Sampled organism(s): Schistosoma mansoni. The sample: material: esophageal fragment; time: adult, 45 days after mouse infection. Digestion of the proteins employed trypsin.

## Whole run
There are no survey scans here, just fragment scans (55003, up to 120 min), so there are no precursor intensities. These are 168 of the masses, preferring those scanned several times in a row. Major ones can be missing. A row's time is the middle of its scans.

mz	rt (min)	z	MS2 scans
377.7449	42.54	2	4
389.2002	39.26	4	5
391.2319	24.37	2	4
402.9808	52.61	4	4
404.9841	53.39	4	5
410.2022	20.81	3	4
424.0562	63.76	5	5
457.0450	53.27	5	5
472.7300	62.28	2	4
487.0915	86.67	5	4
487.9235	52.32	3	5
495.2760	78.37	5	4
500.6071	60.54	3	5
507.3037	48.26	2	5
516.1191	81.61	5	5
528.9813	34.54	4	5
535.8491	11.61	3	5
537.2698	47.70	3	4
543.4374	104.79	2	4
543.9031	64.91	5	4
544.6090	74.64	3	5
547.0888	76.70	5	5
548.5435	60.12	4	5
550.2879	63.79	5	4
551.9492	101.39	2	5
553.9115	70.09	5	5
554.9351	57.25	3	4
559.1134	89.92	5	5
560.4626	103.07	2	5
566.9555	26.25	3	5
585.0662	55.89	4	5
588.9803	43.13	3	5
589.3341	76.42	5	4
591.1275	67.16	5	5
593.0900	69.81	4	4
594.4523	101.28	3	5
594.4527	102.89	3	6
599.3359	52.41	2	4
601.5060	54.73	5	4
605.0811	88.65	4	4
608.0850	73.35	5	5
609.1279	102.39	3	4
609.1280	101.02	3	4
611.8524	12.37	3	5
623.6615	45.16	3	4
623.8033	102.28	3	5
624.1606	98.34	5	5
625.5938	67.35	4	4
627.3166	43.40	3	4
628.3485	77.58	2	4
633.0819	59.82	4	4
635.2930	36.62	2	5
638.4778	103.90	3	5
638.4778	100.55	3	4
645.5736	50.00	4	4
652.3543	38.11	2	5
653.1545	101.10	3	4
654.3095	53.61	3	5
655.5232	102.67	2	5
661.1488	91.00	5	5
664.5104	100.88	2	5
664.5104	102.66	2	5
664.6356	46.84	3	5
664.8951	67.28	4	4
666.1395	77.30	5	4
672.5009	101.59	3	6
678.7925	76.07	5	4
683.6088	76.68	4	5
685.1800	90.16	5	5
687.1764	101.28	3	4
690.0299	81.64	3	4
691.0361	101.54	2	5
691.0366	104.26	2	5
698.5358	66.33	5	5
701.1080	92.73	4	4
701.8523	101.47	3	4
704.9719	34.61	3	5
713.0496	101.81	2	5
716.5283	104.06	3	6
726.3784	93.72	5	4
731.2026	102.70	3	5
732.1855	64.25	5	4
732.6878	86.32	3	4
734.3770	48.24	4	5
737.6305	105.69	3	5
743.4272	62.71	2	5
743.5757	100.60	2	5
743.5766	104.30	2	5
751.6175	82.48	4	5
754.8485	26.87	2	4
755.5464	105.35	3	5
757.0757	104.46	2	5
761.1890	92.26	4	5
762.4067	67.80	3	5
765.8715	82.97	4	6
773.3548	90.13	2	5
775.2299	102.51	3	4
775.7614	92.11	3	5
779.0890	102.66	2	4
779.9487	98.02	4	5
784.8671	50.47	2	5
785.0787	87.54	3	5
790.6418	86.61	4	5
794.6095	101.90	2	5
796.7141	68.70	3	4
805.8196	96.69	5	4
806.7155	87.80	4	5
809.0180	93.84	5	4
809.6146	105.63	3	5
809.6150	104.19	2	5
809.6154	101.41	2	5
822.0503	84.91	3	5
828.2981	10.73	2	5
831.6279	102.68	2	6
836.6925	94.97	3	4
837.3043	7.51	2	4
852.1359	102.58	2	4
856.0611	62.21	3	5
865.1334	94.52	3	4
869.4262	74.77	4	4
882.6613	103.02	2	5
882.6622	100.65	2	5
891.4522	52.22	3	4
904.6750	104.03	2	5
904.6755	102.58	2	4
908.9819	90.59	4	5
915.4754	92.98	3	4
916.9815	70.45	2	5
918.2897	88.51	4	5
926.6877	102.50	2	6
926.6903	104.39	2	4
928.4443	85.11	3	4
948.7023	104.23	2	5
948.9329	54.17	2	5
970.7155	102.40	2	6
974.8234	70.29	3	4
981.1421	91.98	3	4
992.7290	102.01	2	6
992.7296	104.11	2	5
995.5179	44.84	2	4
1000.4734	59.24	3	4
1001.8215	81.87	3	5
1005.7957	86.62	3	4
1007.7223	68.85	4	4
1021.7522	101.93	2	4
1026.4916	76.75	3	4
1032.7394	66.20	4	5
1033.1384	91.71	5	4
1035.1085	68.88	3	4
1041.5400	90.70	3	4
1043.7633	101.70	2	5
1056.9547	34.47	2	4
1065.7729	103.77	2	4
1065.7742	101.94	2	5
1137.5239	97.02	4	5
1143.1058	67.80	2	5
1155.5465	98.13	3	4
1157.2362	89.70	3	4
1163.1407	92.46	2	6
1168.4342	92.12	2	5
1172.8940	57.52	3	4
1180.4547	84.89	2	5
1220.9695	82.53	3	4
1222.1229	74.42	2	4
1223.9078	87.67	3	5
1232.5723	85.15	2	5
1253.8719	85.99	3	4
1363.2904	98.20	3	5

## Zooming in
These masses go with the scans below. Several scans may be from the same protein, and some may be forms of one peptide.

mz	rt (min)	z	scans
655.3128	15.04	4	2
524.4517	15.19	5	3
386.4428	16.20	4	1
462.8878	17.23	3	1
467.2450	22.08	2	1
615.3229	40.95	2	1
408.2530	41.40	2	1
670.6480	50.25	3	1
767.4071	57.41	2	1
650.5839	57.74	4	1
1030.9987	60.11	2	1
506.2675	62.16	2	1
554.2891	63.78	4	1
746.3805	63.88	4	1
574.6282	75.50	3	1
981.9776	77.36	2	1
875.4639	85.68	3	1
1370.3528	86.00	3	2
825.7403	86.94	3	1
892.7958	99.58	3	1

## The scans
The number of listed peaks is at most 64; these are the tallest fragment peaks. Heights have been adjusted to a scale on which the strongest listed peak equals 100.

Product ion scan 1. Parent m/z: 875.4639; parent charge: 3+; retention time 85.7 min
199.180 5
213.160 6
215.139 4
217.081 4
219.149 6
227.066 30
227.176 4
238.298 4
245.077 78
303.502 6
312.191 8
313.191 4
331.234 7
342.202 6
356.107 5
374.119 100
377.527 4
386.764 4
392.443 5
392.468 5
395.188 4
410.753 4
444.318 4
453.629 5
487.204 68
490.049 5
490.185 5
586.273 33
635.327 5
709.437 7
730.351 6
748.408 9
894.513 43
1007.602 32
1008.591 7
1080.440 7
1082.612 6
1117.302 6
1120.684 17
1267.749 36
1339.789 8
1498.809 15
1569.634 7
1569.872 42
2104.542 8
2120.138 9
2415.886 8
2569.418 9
Best candidate: (ac)-SDELVLLDAQC(cam)AFILGQHQLALK
Probability: 99%
Protein: Coatomer subunit epsilon (G4VG55)
Marked peaks:
331.234	y_3
444.318	y_4
709.437	y_6
894.513	y_8
1007.602	y_9
1120.684	y_10
1267.749	y_11
1498.809	y_13
245.077	b_2
374.119	b_3
487.204	b_4
586.273	b_5
227.066	b_2-H2O
356.107	b_3-H2O
217.081	a_2
199.180	int. LL-CO
213.160	int. LV
227.176	int. LL
342.202	int. ELV

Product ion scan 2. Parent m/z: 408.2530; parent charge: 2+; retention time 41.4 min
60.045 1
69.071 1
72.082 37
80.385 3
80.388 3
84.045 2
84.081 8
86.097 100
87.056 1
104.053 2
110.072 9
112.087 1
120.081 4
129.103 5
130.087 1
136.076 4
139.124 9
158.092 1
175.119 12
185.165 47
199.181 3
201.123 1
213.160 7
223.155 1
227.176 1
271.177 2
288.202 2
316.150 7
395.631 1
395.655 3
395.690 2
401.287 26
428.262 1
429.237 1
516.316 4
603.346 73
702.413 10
Best candidate: LVSDLIR
Probability: 99%
Protein: Glycerol-3-phosphate dehydrogenase [NAD(+)] (A0A5K4EZX0)
Marked peaks:
175.119	y_1
288.202	y_2
401.287	y_3
516.316	y_4
603.346	y_5
702.413	y_6
213.160	b_2
158.092	y_1-NH3
271.177	y_2-NH3
185.165	a_2
199.181	int. LI-CO
227.176	int. LI
316.150	int. SDL
429.237	int. SDLI
60.045	imm(S)
72.082	imm(V)
86.097	imm(L/I)
112.087	imm(R-NH3)

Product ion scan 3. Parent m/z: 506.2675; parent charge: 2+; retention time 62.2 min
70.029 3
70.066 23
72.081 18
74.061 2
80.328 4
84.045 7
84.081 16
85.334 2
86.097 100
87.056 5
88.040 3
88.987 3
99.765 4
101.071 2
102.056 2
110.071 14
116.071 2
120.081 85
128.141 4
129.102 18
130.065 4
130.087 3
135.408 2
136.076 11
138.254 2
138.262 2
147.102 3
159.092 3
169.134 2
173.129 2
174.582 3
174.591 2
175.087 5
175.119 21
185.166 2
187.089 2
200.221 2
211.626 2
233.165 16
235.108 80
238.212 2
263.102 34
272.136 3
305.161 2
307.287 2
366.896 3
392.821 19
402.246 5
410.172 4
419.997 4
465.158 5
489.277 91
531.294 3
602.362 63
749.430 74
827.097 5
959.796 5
Best candidate: DFFISLNR
Probability: 99%
Protein: Putative cationic amino acid transporter (G4VCH8)
Marked peaks:
175.119	y_1
402.246	y_3
489.277	y_4
602.362	y_5
749.430	y_6
263.102	b_2
410.172	b_3
272.136	y_2-NH3
88.040	a_1
235.108	a_2
86.097	imm(L/I)
87.056	imm(N)
120.081	imm(F)

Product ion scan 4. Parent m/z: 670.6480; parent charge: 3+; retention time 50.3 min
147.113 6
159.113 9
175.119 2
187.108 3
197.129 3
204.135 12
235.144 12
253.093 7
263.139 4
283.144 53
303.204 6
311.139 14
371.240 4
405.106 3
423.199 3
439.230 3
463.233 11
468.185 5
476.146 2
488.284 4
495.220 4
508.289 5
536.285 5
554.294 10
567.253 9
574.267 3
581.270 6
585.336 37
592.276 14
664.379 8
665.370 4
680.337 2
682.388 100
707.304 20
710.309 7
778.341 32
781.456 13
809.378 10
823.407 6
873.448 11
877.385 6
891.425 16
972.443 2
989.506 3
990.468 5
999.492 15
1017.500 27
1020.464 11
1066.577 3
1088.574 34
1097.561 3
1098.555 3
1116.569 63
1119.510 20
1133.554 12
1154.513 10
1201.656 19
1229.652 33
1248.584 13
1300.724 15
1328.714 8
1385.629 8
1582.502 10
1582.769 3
Best candidate: FYVSQHDLEIADEC(cam)VGK
Probability: 99%
Protein: Hydroxymethylglutaryl-CoA synthase (A0A5K4FCR8)
Marked peaks:
147.113	y_1
204.135	y_2
303.204	y_3
463.233	y_4
592.276	y_5
707.304	y_6
778.341	y_7
891.425	y_8
1020.464	y_9
1133.554	y_10
1248.584	y_11
1385.629	y_12
311.139	b_2
877.385	b_7
990.468	b_8
1119.510	b_9
187.108	y_2-NH3
574.267	y_5-H2O
283.144	a_2
405.106	int. DEC(cam)
468.185	int. SQHD
476.146	int. ADEC(cam)
495.220	int. HDLE
Another precursor seems to contribute: VYELRPDGSVIVPPGGNLK/3 at m/z 670.71, with b_2 263.139, y_5 488.284, y_6 585.336, y_7 682.388, y_8 781.456, b_7 873.448, b_9 1017.500, b_10 1116.569, b_11 1229.652, b_12 1328.714

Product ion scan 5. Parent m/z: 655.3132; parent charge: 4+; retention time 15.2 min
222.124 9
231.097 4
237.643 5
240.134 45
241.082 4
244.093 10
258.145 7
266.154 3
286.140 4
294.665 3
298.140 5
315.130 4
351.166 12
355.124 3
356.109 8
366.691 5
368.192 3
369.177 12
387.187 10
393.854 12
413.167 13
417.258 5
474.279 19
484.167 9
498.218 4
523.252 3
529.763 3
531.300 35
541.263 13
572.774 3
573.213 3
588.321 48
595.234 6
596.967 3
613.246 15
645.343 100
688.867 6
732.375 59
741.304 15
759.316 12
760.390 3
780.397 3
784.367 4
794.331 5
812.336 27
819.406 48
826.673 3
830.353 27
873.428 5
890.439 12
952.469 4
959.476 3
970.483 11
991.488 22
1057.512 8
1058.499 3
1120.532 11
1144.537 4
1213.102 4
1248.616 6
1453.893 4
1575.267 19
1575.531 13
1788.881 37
Best candidate: GRLFGSNMNIADMPC(cam)SVHLLDDR
Probability: 60%
Protein: FERM domain-containing protein (A0A3Q0KKE6), if the peptide is right
Marked peaks:
474.279	b_4
237.643	b_4^2
531.300	b_5
266.154	b_5^2
732.375	b_7
366.691	b_7^2
572.774	b_11-NH3^2

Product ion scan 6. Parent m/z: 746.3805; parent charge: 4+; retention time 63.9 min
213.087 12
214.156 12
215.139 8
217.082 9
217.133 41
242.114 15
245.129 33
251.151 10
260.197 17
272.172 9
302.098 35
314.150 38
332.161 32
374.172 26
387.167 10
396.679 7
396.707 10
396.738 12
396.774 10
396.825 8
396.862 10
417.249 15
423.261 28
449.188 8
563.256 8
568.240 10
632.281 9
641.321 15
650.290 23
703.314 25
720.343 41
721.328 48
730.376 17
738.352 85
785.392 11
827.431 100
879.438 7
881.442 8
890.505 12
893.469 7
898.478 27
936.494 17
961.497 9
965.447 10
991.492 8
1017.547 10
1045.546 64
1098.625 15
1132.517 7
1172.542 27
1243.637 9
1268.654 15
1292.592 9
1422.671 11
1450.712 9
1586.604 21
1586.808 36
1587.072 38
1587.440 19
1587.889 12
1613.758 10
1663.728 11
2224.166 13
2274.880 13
Best candidate: QLSHNSAPFEPTFRPEGLFPGSYYLK
Probability: 60%
Protein: Hydroxymethylglutaryl-CoA synthase (A0A5K4FCR8), if the peptide is right
Marked peaks:
260.197	y_2
423.261	y_3
730.376	y_6
827.431	y_7
936.494	y_16^2
738.352	b_7
563.256	b_5-NH3
650.290	b_6-NH3
720.343	b_7-H2O
721.328	b_7-NH3
965.447	b_9-NH3
1292.592	b_12-NH3
214.156	a_2
242.114	int. PGS
374.172	int. PFE
568.240	int. PGSYY

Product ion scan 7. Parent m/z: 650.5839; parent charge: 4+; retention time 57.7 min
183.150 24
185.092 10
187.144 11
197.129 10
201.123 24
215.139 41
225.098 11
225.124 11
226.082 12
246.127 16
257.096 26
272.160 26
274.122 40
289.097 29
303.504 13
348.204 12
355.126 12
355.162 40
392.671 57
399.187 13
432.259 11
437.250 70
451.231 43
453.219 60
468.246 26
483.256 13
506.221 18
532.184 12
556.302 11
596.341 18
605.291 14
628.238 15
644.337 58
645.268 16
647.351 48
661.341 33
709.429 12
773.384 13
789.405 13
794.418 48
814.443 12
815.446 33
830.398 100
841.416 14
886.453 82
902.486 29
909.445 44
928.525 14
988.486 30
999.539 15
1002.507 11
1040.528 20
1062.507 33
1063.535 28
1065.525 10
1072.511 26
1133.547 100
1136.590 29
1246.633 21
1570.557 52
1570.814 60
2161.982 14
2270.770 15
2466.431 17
Best candidate: IC(cam)QNEIKPQELIAC(cam)LQSHPIHA
Probability: 90%
Protein: Glycerol-3-phosphate dehydrogenase [NAD(+)] (A0A5K4EZX0)
Marked peaks:
437.250	y_4
661.341	y_6
789.405	y_7
902.486	y_8
1062.507	y_9
1133.547	y_10
1246.633	y_11
274.122	b_2
645.268	b_5
886.453	b_7
628.238	b_5-NH3
483.256	b_8-H2O^2
246.127	a_2
348.204	int. HPI
355.162	int. PQE
468.246	int. PQEL
532.184	int. C(cam)QNE

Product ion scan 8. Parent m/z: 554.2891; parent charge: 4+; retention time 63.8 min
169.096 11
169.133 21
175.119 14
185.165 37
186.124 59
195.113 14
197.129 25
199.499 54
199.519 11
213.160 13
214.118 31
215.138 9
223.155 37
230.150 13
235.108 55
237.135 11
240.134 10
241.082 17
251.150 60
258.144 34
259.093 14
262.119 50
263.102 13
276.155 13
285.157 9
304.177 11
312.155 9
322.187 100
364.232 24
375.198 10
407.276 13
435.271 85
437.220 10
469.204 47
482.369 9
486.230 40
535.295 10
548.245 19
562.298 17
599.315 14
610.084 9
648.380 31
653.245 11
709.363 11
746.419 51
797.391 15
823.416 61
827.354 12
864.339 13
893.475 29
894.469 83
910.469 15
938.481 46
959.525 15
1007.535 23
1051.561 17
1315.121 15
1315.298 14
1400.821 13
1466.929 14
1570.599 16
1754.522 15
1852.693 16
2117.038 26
Best candidate: KGGDQLQEAVHIYEELKEK
Probability: 90%
Protein: Coatomer subunit epsilon (G4VG55)
Marked peaks:
276.155	y_2
938.481	y_7
1051.561	y_8
186.124	b_2
486.230	b_5
599.315	b_6
258.144	y_2-H2O
169.096	b_2-NH3
469.204	b_5-NH3
235.108	b_5-NH3^2
709.363	b_7-H2O

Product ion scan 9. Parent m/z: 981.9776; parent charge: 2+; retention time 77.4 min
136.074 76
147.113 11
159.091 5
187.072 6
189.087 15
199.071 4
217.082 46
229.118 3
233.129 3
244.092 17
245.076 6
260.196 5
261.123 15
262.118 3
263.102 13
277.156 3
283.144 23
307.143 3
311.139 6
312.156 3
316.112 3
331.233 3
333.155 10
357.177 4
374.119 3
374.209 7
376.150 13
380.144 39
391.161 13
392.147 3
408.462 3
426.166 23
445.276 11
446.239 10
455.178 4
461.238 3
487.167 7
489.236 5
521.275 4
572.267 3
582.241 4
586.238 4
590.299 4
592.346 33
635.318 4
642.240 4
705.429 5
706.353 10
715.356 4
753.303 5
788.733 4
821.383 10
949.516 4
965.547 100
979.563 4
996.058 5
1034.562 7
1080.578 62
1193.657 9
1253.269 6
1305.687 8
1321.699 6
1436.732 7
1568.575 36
Best candidate: SEYFDQIDPYIFNALK
Probability: 99%
Protein: Hydroxymethylglutaryl-CoA synthase (A0A5K4FCR8)
Marked peaks:
147.113	y_1
260.196	y_2
331.233	y_3
445.276	y_4
592.346	y_5
705.429	y_6
965.547	y_8
1080.578	y_9
1193.657	y_10
1436.732	y_12
217.082	b_2
380.144	b_3
642.240	b_5
199.071	b_2-H2O
189.087	a_2
229.118	int. ID
233.129	int. PY-CO
244.092	int. DQ
261.123	int. PY
262.118	int. FN
263.102	int. FD
277.156	int. YI
283.144	int. YF-CO
311.139	int. YF
333.155	int. FNA
357.177	int. DQI
374.209	int. PYI
376.150	int. DPY
391.161	int. FDQ
426.166	int. YFD
446.239	int. IFNA
489.236	int. IDPY
521.275	int. PYIF
635.318	int. PYIFN
706.353	int. PYIFNA
136.074	imm(Y)

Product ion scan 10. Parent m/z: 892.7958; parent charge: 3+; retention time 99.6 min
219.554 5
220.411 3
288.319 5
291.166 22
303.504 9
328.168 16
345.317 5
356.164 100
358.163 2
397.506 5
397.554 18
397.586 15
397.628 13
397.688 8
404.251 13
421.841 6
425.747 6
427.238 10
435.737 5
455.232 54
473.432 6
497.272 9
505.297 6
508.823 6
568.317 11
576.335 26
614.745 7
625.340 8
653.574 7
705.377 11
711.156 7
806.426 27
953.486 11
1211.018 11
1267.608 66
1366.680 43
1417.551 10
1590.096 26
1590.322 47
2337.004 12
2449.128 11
Best candidate: C(pyrocam)LVVIGATTALEVVGEQFTEATIGSK
Probability: 70%
Protein: Glycerol-3-phosphate dehydrogenase [NAD(+)] (A0A5K4EZX0), if the peptide is right
Marked peaks:
291.166	y_3
404.251	y_4
505.297	y_5
576.335	y_6
705.377	y_7
806.426	y_8
953.486	y_9
1267.608	y_12
1366.680	y_13
356.164	b_3
455.232	b_4
568.317	b_5
625.340	b_6
328.168	a_3
427.238	a_4

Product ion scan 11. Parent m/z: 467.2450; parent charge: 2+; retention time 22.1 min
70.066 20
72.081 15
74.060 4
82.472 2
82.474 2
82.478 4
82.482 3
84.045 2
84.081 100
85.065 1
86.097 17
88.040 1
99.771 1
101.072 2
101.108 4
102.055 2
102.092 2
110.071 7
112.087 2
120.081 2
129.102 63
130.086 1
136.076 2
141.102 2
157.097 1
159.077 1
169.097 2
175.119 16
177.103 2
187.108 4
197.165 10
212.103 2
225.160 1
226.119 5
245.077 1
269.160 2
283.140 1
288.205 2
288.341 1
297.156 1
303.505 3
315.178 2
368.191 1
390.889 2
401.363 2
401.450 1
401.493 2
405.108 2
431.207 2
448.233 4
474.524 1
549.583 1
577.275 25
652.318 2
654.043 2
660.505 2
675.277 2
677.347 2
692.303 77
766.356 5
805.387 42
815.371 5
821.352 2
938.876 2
Best candidate: KIDEC(cam)LR
Probability: 99%
Protein: Putative signal transducing adapter molecule (Stam) (G4VN39)
Marked peaks:
175.119	y_1
288.205	y_2
448.233	y_3
577.275	y_4
692.303	y_5
805.387	y_6
431.207	y_3-NH3
675.277	y_5-NH3
225.160	b_2-NH3
101.108	a_1
405.108	int. DEC(cam)
84.045	imm(E-H2O)
84.081	imm(K-NH3)
86.097	imm(L/I)
88.040	imm(D)
102.055	imm(E)
112.087	imm(R-NH3)

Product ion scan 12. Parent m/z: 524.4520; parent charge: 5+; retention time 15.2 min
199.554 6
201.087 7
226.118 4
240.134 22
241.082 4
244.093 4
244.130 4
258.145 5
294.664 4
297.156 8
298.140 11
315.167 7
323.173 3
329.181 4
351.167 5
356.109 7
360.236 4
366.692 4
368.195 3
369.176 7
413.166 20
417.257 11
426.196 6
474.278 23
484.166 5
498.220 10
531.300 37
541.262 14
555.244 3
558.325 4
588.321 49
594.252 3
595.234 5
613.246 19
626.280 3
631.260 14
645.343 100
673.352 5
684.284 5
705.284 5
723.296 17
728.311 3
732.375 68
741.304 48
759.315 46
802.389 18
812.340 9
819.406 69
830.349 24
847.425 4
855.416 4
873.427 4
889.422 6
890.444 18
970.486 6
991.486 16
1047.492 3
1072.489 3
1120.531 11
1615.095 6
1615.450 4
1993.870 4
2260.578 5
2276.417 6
Best candidate: GRLFGSNMNIADMPC(cam)SVHLLDDR
Probability: 40%
Protein: FERM domain-containing protein (A0A3Q0KKE6), if the peptide is right
Marked peaks:
474.278	b_4
531.300	b_5
732.375	b_7
366.692	b_7^2

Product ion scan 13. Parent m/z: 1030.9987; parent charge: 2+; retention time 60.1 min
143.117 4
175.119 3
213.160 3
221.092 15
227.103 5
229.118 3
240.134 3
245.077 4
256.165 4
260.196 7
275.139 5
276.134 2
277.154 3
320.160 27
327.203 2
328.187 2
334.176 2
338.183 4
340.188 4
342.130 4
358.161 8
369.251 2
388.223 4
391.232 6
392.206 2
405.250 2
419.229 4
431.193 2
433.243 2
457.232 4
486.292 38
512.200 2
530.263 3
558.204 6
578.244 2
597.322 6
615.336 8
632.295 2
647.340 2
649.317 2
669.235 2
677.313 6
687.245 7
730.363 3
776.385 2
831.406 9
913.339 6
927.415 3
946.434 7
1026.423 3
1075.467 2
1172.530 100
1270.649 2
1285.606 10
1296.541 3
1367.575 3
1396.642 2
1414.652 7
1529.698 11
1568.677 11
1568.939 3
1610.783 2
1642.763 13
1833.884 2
Best candidate: YGVVLDEIPEDTDEPELK
Probability: 99%
Protein: Coatomer subunit epsilon (G4VG55)
Marked peaks:
260.196	y_2
486.292	y_4
615.336	y_5
730.363	y_6
831.406	y_7
946.434	y_8
1075.467	y_9
1172.530	y_10
1285.606	y_11
1414.652	y_12
1529.698	y_13
1642.763	y_14
221.092	b_2
320.160	b_3
419.229	b_4
647.340	b_6
776.385	b_7
597.322	y_5-H2O
1396.642	y_12-H2O
391.232	a_4
213.160	int. VL
227.103	int. PE
229.118	int. LD
245.077	int. DE
256.165	int. GVV
328.187	int. VLD
340.188	int. EIP
342.130	int. PED
358.161	int. LDE
369.251	int. GVVL
457.232	int. VLDE
558.204	int. PEDTD
687.245	int. PEDTDE

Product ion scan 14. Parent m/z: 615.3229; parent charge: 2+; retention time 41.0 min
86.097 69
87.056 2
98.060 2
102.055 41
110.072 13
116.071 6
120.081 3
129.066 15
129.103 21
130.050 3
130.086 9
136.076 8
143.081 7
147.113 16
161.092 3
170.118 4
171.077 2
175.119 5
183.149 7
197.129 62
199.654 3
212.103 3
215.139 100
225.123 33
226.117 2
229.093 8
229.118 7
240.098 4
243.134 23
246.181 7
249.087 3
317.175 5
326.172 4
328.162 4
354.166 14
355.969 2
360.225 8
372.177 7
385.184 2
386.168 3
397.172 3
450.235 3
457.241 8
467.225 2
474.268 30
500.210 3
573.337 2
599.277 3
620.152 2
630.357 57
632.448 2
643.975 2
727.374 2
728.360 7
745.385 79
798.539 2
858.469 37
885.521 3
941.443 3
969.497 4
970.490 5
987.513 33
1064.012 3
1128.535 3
Best candidate: EIELDGVNNVK
Probability: 99%
Protein: Putative signal transducing adapter molecule (Stam) (G4VN39)
Marked peaks:
147.113	y_1
246.181	y_2
360.225	y_3
474.268	y_4
573.337	y_5
630.357	y_6
745.385	y_7
858.469	y_8
987.513	y_9
243.134	b_2
372.177	b_3
129.103	y_1-H2O
130.086	y_1-NH3
457.241	y_4-NH3
727.374	y_7-H2O
728.360	y_7-NH3
969.497	y_9-H2O
970.490	y_9-NH3
225.123	b_2-H2O
354.166	b_3-H2O
102.055	a_1
215.139	a_2
229.093	int. NN
229.118	int. LD
328.162	int. VNN
385.184	int. GVNN
386.168	int. DGVN
86.097	imm(L/I)
87.056	imm(N)

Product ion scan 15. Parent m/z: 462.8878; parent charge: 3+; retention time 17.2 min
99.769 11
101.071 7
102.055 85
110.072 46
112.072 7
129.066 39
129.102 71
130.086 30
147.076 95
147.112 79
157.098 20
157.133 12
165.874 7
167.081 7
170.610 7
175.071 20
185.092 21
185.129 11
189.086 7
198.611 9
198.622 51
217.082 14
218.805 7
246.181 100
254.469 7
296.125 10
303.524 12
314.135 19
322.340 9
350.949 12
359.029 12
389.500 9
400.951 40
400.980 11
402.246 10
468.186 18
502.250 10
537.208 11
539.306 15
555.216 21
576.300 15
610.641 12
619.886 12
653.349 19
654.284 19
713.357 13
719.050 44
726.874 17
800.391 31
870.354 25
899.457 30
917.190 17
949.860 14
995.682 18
Best candidate: SSPSEVSHNTDVK
Probability: 99%
Protein: Putative signal transducing adapter molecule (Stam) (G4VN39)
Marked peaks:
147.112	y_1
246.181	y_2
576.300	y_5
713.357	y_6
800.391	y_7
899.457	y_8
175.071	b_2
129.102	y_1-H2O
130.086	y_1-NH3
147.076	a_2
296.125	int. PSE-H2O
314.135	int. PSE
468.186	int. HNTD
102.055	imm(E)
110.072	imm(H)

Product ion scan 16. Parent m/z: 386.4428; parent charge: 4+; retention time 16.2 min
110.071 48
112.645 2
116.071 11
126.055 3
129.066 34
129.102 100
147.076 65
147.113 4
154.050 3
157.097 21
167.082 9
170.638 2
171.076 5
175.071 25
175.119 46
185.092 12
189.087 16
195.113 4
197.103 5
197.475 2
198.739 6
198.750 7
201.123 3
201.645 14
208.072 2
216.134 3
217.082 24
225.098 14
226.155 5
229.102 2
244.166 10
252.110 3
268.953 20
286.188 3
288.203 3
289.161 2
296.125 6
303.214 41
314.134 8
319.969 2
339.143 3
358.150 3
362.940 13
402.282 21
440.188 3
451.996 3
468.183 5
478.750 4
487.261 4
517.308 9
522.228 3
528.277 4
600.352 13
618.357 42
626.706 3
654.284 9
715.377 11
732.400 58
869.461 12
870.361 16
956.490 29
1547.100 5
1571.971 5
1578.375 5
Against scan 15, the neutral mass is about 156.10 Da heavier. The peaks in common include that scan's b_2. Moved by the same mass: that scan's y_1 to 303.214 (y_2 here), y_2 to 402.282 (y_3 here), y_5 to 732.400 (y_6 here), y_6 to 869.461 (y_7 here), y_7 to 956.490 (y_8 here).
Best candidate: SSPSEVSHNTDVKR
Probability: 99%
Protein: Putative signal transducing adapter molecule (Stam) (G4VN39)
Marked peaks:
175.119	y_1
303.214	y_2
402.282	y_3
201.645	y_3^2
517.308	y_4
618.357	y_5
732.400	y_6
869.461	y_7
956.490	y_8
478.750	y_8^2
175.071	b_2
286.188	y_2-NH3
600.352	y_5-H2O
715.377	y_6-NH3
147.076	a_2
157.097	int. SP-CO
167.082	int. SP-H2O
185.092	int. SP
189.087	int. SE-CO
197.103	int. SH-CO
217.082	int. SE
225.098	int. SH
252.110	int. HN
296.125	int. PSE-H2O
314.134	int. PSE
339.143	int. SHN
440.188	int. SHNT
468.183	int. HNTD
110.071	imm(H)

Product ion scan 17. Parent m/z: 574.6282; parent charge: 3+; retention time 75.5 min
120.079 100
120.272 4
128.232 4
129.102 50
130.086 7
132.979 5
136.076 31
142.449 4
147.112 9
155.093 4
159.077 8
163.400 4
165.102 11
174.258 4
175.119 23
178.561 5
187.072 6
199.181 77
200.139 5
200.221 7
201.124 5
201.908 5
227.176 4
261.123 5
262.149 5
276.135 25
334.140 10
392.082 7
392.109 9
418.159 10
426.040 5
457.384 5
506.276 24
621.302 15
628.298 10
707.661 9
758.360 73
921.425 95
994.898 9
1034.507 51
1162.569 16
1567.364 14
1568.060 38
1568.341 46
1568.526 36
Best candidate: LLDAFQLYHDIMSR
Probability: 99%
Protein: Putative signal transducing adapter molecule (Stam) (G4VN39)
Marked peaks:
175.119	y_1
262.149	y_2
506.276	y_4
621.302	y_5
758.360	y_6
921.425	y_7
1034.507	y_8
1162.569	y_9
227.176	b_2
199.181	a_2
159.077	int. DA-CO
187.072	int. DA
276.135	int. FQ
334.140	int. DAF
120.079	imm(F)
136.076	imm(Y)

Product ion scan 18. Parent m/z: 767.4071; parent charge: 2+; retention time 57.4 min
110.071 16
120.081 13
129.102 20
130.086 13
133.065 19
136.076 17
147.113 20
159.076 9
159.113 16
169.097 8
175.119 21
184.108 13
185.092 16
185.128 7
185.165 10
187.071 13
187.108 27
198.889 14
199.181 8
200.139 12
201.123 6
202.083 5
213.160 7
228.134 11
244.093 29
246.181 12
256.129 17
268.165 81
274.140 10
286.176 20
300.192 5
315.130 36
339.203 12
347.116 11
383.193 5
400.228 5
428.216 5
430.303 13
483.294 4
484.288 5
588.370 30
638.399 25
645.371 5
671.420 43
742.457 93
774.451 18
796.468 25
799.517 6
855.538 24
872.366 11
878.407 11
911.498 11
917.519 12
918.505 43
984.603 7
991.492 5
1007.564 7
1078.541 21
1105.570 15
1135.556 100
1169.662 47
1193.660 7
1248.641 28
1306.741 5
Best candidate: VSVLGC(cam)GSWGTAIVK
Probability: 99%
Protein: Glycerol-3-phosphate dehydrogenase [NAD(+)] (A0A5K4EZX0)
Marked peaks:
147.113	y_1
246.181	y_2
430.303	y_4
588.370	y_6
774.451	y_7
918.505	y_9
1078.541	y_10
1135.556	y_11
1248.641	y_12
187.108	b_2
286.176	b_3
129.102	y_1-H2O
130.086	y_1-NH3
169.097	b_2-H2O
268.165	b_3-H2O
159.113	a_2
300.192	int. SVL

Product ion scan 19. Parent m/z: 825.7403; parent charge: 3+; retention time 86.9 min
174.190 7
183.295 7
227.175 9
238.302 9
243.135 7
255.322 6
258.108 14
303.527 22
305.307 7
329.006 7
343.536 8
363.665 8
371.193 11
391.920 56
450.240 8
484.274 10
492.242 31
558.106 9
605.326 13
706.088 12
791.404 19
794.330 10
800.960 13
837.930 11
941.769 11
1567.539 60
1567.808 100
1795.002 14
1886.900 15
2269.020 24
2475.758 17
Best candidate: AGELILLLDDSDENWWLGSNSK
Probability: 90%
Protein: Putative signal transducing adapter molecule (Stam) (G4VN39)
Marked peaks:
492.242	y_5
605.326	y_6
791.404	y_7
258.108	b_3
371.193	b_4
484.274	b_5

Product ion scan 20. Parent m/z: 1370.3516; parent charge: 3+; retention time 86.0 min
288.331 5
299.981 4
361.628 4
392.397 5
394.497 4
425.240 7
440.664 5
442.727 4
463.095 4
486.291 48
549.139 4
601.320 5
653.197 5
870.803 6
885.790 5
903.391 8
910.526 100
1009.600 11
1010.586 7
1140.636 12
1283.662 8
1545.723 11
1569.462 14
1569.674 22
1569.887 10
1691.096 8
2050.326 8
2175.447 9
Best candidate: LITTVDPTGEFQQDPPELSQLEAEC(cam)VAMVPLVDPELK
Probability: 60%
Protein: Putative signal transducing adapter molecule (Stam) (G4VN39), if the peptide is right
Marked peaks:
486.291	y_4
601.320	y_5
910.526	y_8
1009.600	y_9
1140.636	y_10
1545.723	b_14
425.240	int. PLVD

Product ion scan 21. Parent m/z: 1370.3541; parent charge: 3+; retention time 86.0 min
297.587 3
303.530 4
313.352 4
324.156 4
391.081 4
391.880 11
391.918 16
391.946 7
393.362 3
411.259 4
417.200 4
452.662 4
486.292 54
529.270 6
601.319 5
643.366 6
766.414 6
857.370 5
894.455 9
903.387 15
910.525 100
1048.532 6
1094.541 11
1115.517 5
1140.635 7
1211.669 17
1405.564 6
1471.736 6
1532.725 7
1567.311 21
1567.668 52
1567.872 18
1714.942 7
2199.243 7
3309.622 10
Best candidate: LITTVDPTGEFQQDPPELSQLEAEC(cam)VAMVPLVDPELK
Probability: 60%
Protein: Putative signal transducing adapter molecule (Stam) (G4VN39), if the peptide is right
Marked peaks:
486.292	y_4
601.319	y_5
910.525	y_8
1140.635	y_10
1211.669	y_11
643.366	b_6
411.259	b_4-H2O
324.156	int. PPE
417.200	int. TTVD

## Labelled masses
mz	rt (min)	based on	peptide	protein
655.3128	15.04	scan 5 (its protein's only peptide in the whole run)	GRLFGSNMNIADMPC(cam)SVHLLDDR (uncertain)	FERM domain-containing protein (A0A3Q0KKE6), if the peptide is right (rests on one peptide)
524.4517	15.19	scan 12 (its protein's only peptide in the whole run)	GRLFGSNMNIADMPC(cam)SVHLLDDR (only a guess)	FERM domain-containing protein (A0A3Q0KKE6), if the peptide is right (rests on one peptide)
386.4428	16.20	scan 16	SSPSEVSHNTDVKR	Putative signal transducing adapter molecule (Stam) (G4VN39)
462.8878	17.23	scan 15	SSPSEVSHNTDVK	Putative signal transducing adapter molecule (Stam) (G4VN39)
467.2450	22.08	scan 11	KIDEC(cam)LR	Putative signal transducing adapter molecule (Stam) (G4VN39)
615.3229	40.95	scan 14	EIELDGVNNVK	Putative signal transducing adapter molecule (Stam) (G4VN39)
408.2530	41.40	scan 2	LVSDLIR	Glycerol-3-phosphate dehydrogenase [NAD(+)] (A0A5K4EZX0)
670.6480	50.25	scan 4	FYVSQHDLEIADEC(cam)VGK	Hydroxymethylglutaryl-CoA synthase (A0A5K4FCR8)
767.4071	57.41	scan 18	VSVLGC(cam)GSWGTAIVK	Glycerol-3-phosphate dehydrogenase [NAD(+)] (A0A5K4EZX0)
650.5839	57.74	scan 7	IC(cam)QNEIKPQELIAC(cam)LQSHPIHA	Glycerol-3-phosphate dehydrogenase [NAD(+)] (A0A5K4EZX0)
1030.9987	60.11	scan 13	YGVVLDEIPEDTDEPELK	Coatomer subunit epsilon (G4VG55)
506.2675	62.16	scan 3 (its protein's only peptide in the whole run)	DFFISLNR	Putative cationic amino acid transporter (G4VCH8) (rests on one peptide)
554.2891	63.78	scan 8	KGGDQLQEAVHIYEELKEK	Coatomer subunit epsilon (G4VG55)
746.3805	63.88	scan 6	QLSHNSAPFEPTFRPEGLFPGSYYLK (uncertain)	Hydroxymethylglutaryl-CoA synthase (A0A5K4FCR8), if the peptide is right
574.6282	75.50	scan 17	LLDAFQLYHDIMSR	Putative signal transducing adapter molecule (Stam) (G4VN39)
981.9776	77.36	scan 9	SEYFDQIDPYIFNALK	Hydroxymethylglutaryl-CoA synthase (A0A5K4FCR8)
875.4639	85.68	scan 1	(ac)-SDELVLLDAQC(cam)AFILGQHQLALK	Coatomer subunit epsilon (G4VG55)
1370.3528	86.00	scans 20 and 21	LITTVDPTGEFQQDPPELSQLEAEC(cam)VAMVPLVDPELK (uncertain)	Putative signal transducing adapter molecule (Stam) (G4VN39), if the peptide is right
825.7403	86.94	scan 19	AGELILLLDDSDENWWLGSNSK	Putative signal transducing adapter molecule (Stam) (G4VN39)
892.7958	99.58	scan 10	C(pyrocam)LVVIGATTALEVVGEQFTEATIGSK (uncertain)	Glycerol-3-phosphate dehydrogenase [NAD(+)] (A0A5K4EZX0), if the peptide is right

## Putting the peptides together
- Scans 1, 8 and 13: 3 peptides of Coatomer subunit epsilon (G4VG55). These scans cover residues 2-24, 54-71 and 181-199 of its 298 residues.
- Scans 2, 7 and 18: 3 peptides of Glycerol-3-phosphate dehydrogenase [NAD(+)] (A0A5K4EZX0). These scans cover residues 5-19, 132-138 and 345-366 of its 366 residues. Scan 10 may belong here too.
- Scans 4 and 9: 2 peptides of Hydroxymethylglutaryl-CoA synthase (A0A5K4FCR8). These scans cover residues 29-45 and 324-339 of its 514 residues. Scan 6 may belong here too.
- Scans 11, 14, 15, 16, 17 and 19: 6 peptides of Putative signal transducing adapter molecule (Stam) (G4VN39). These scans cover residues 251-272, 285-309, 324-330 and 383-396 of its 570 residues. Scans 20 and 21 may belong here too.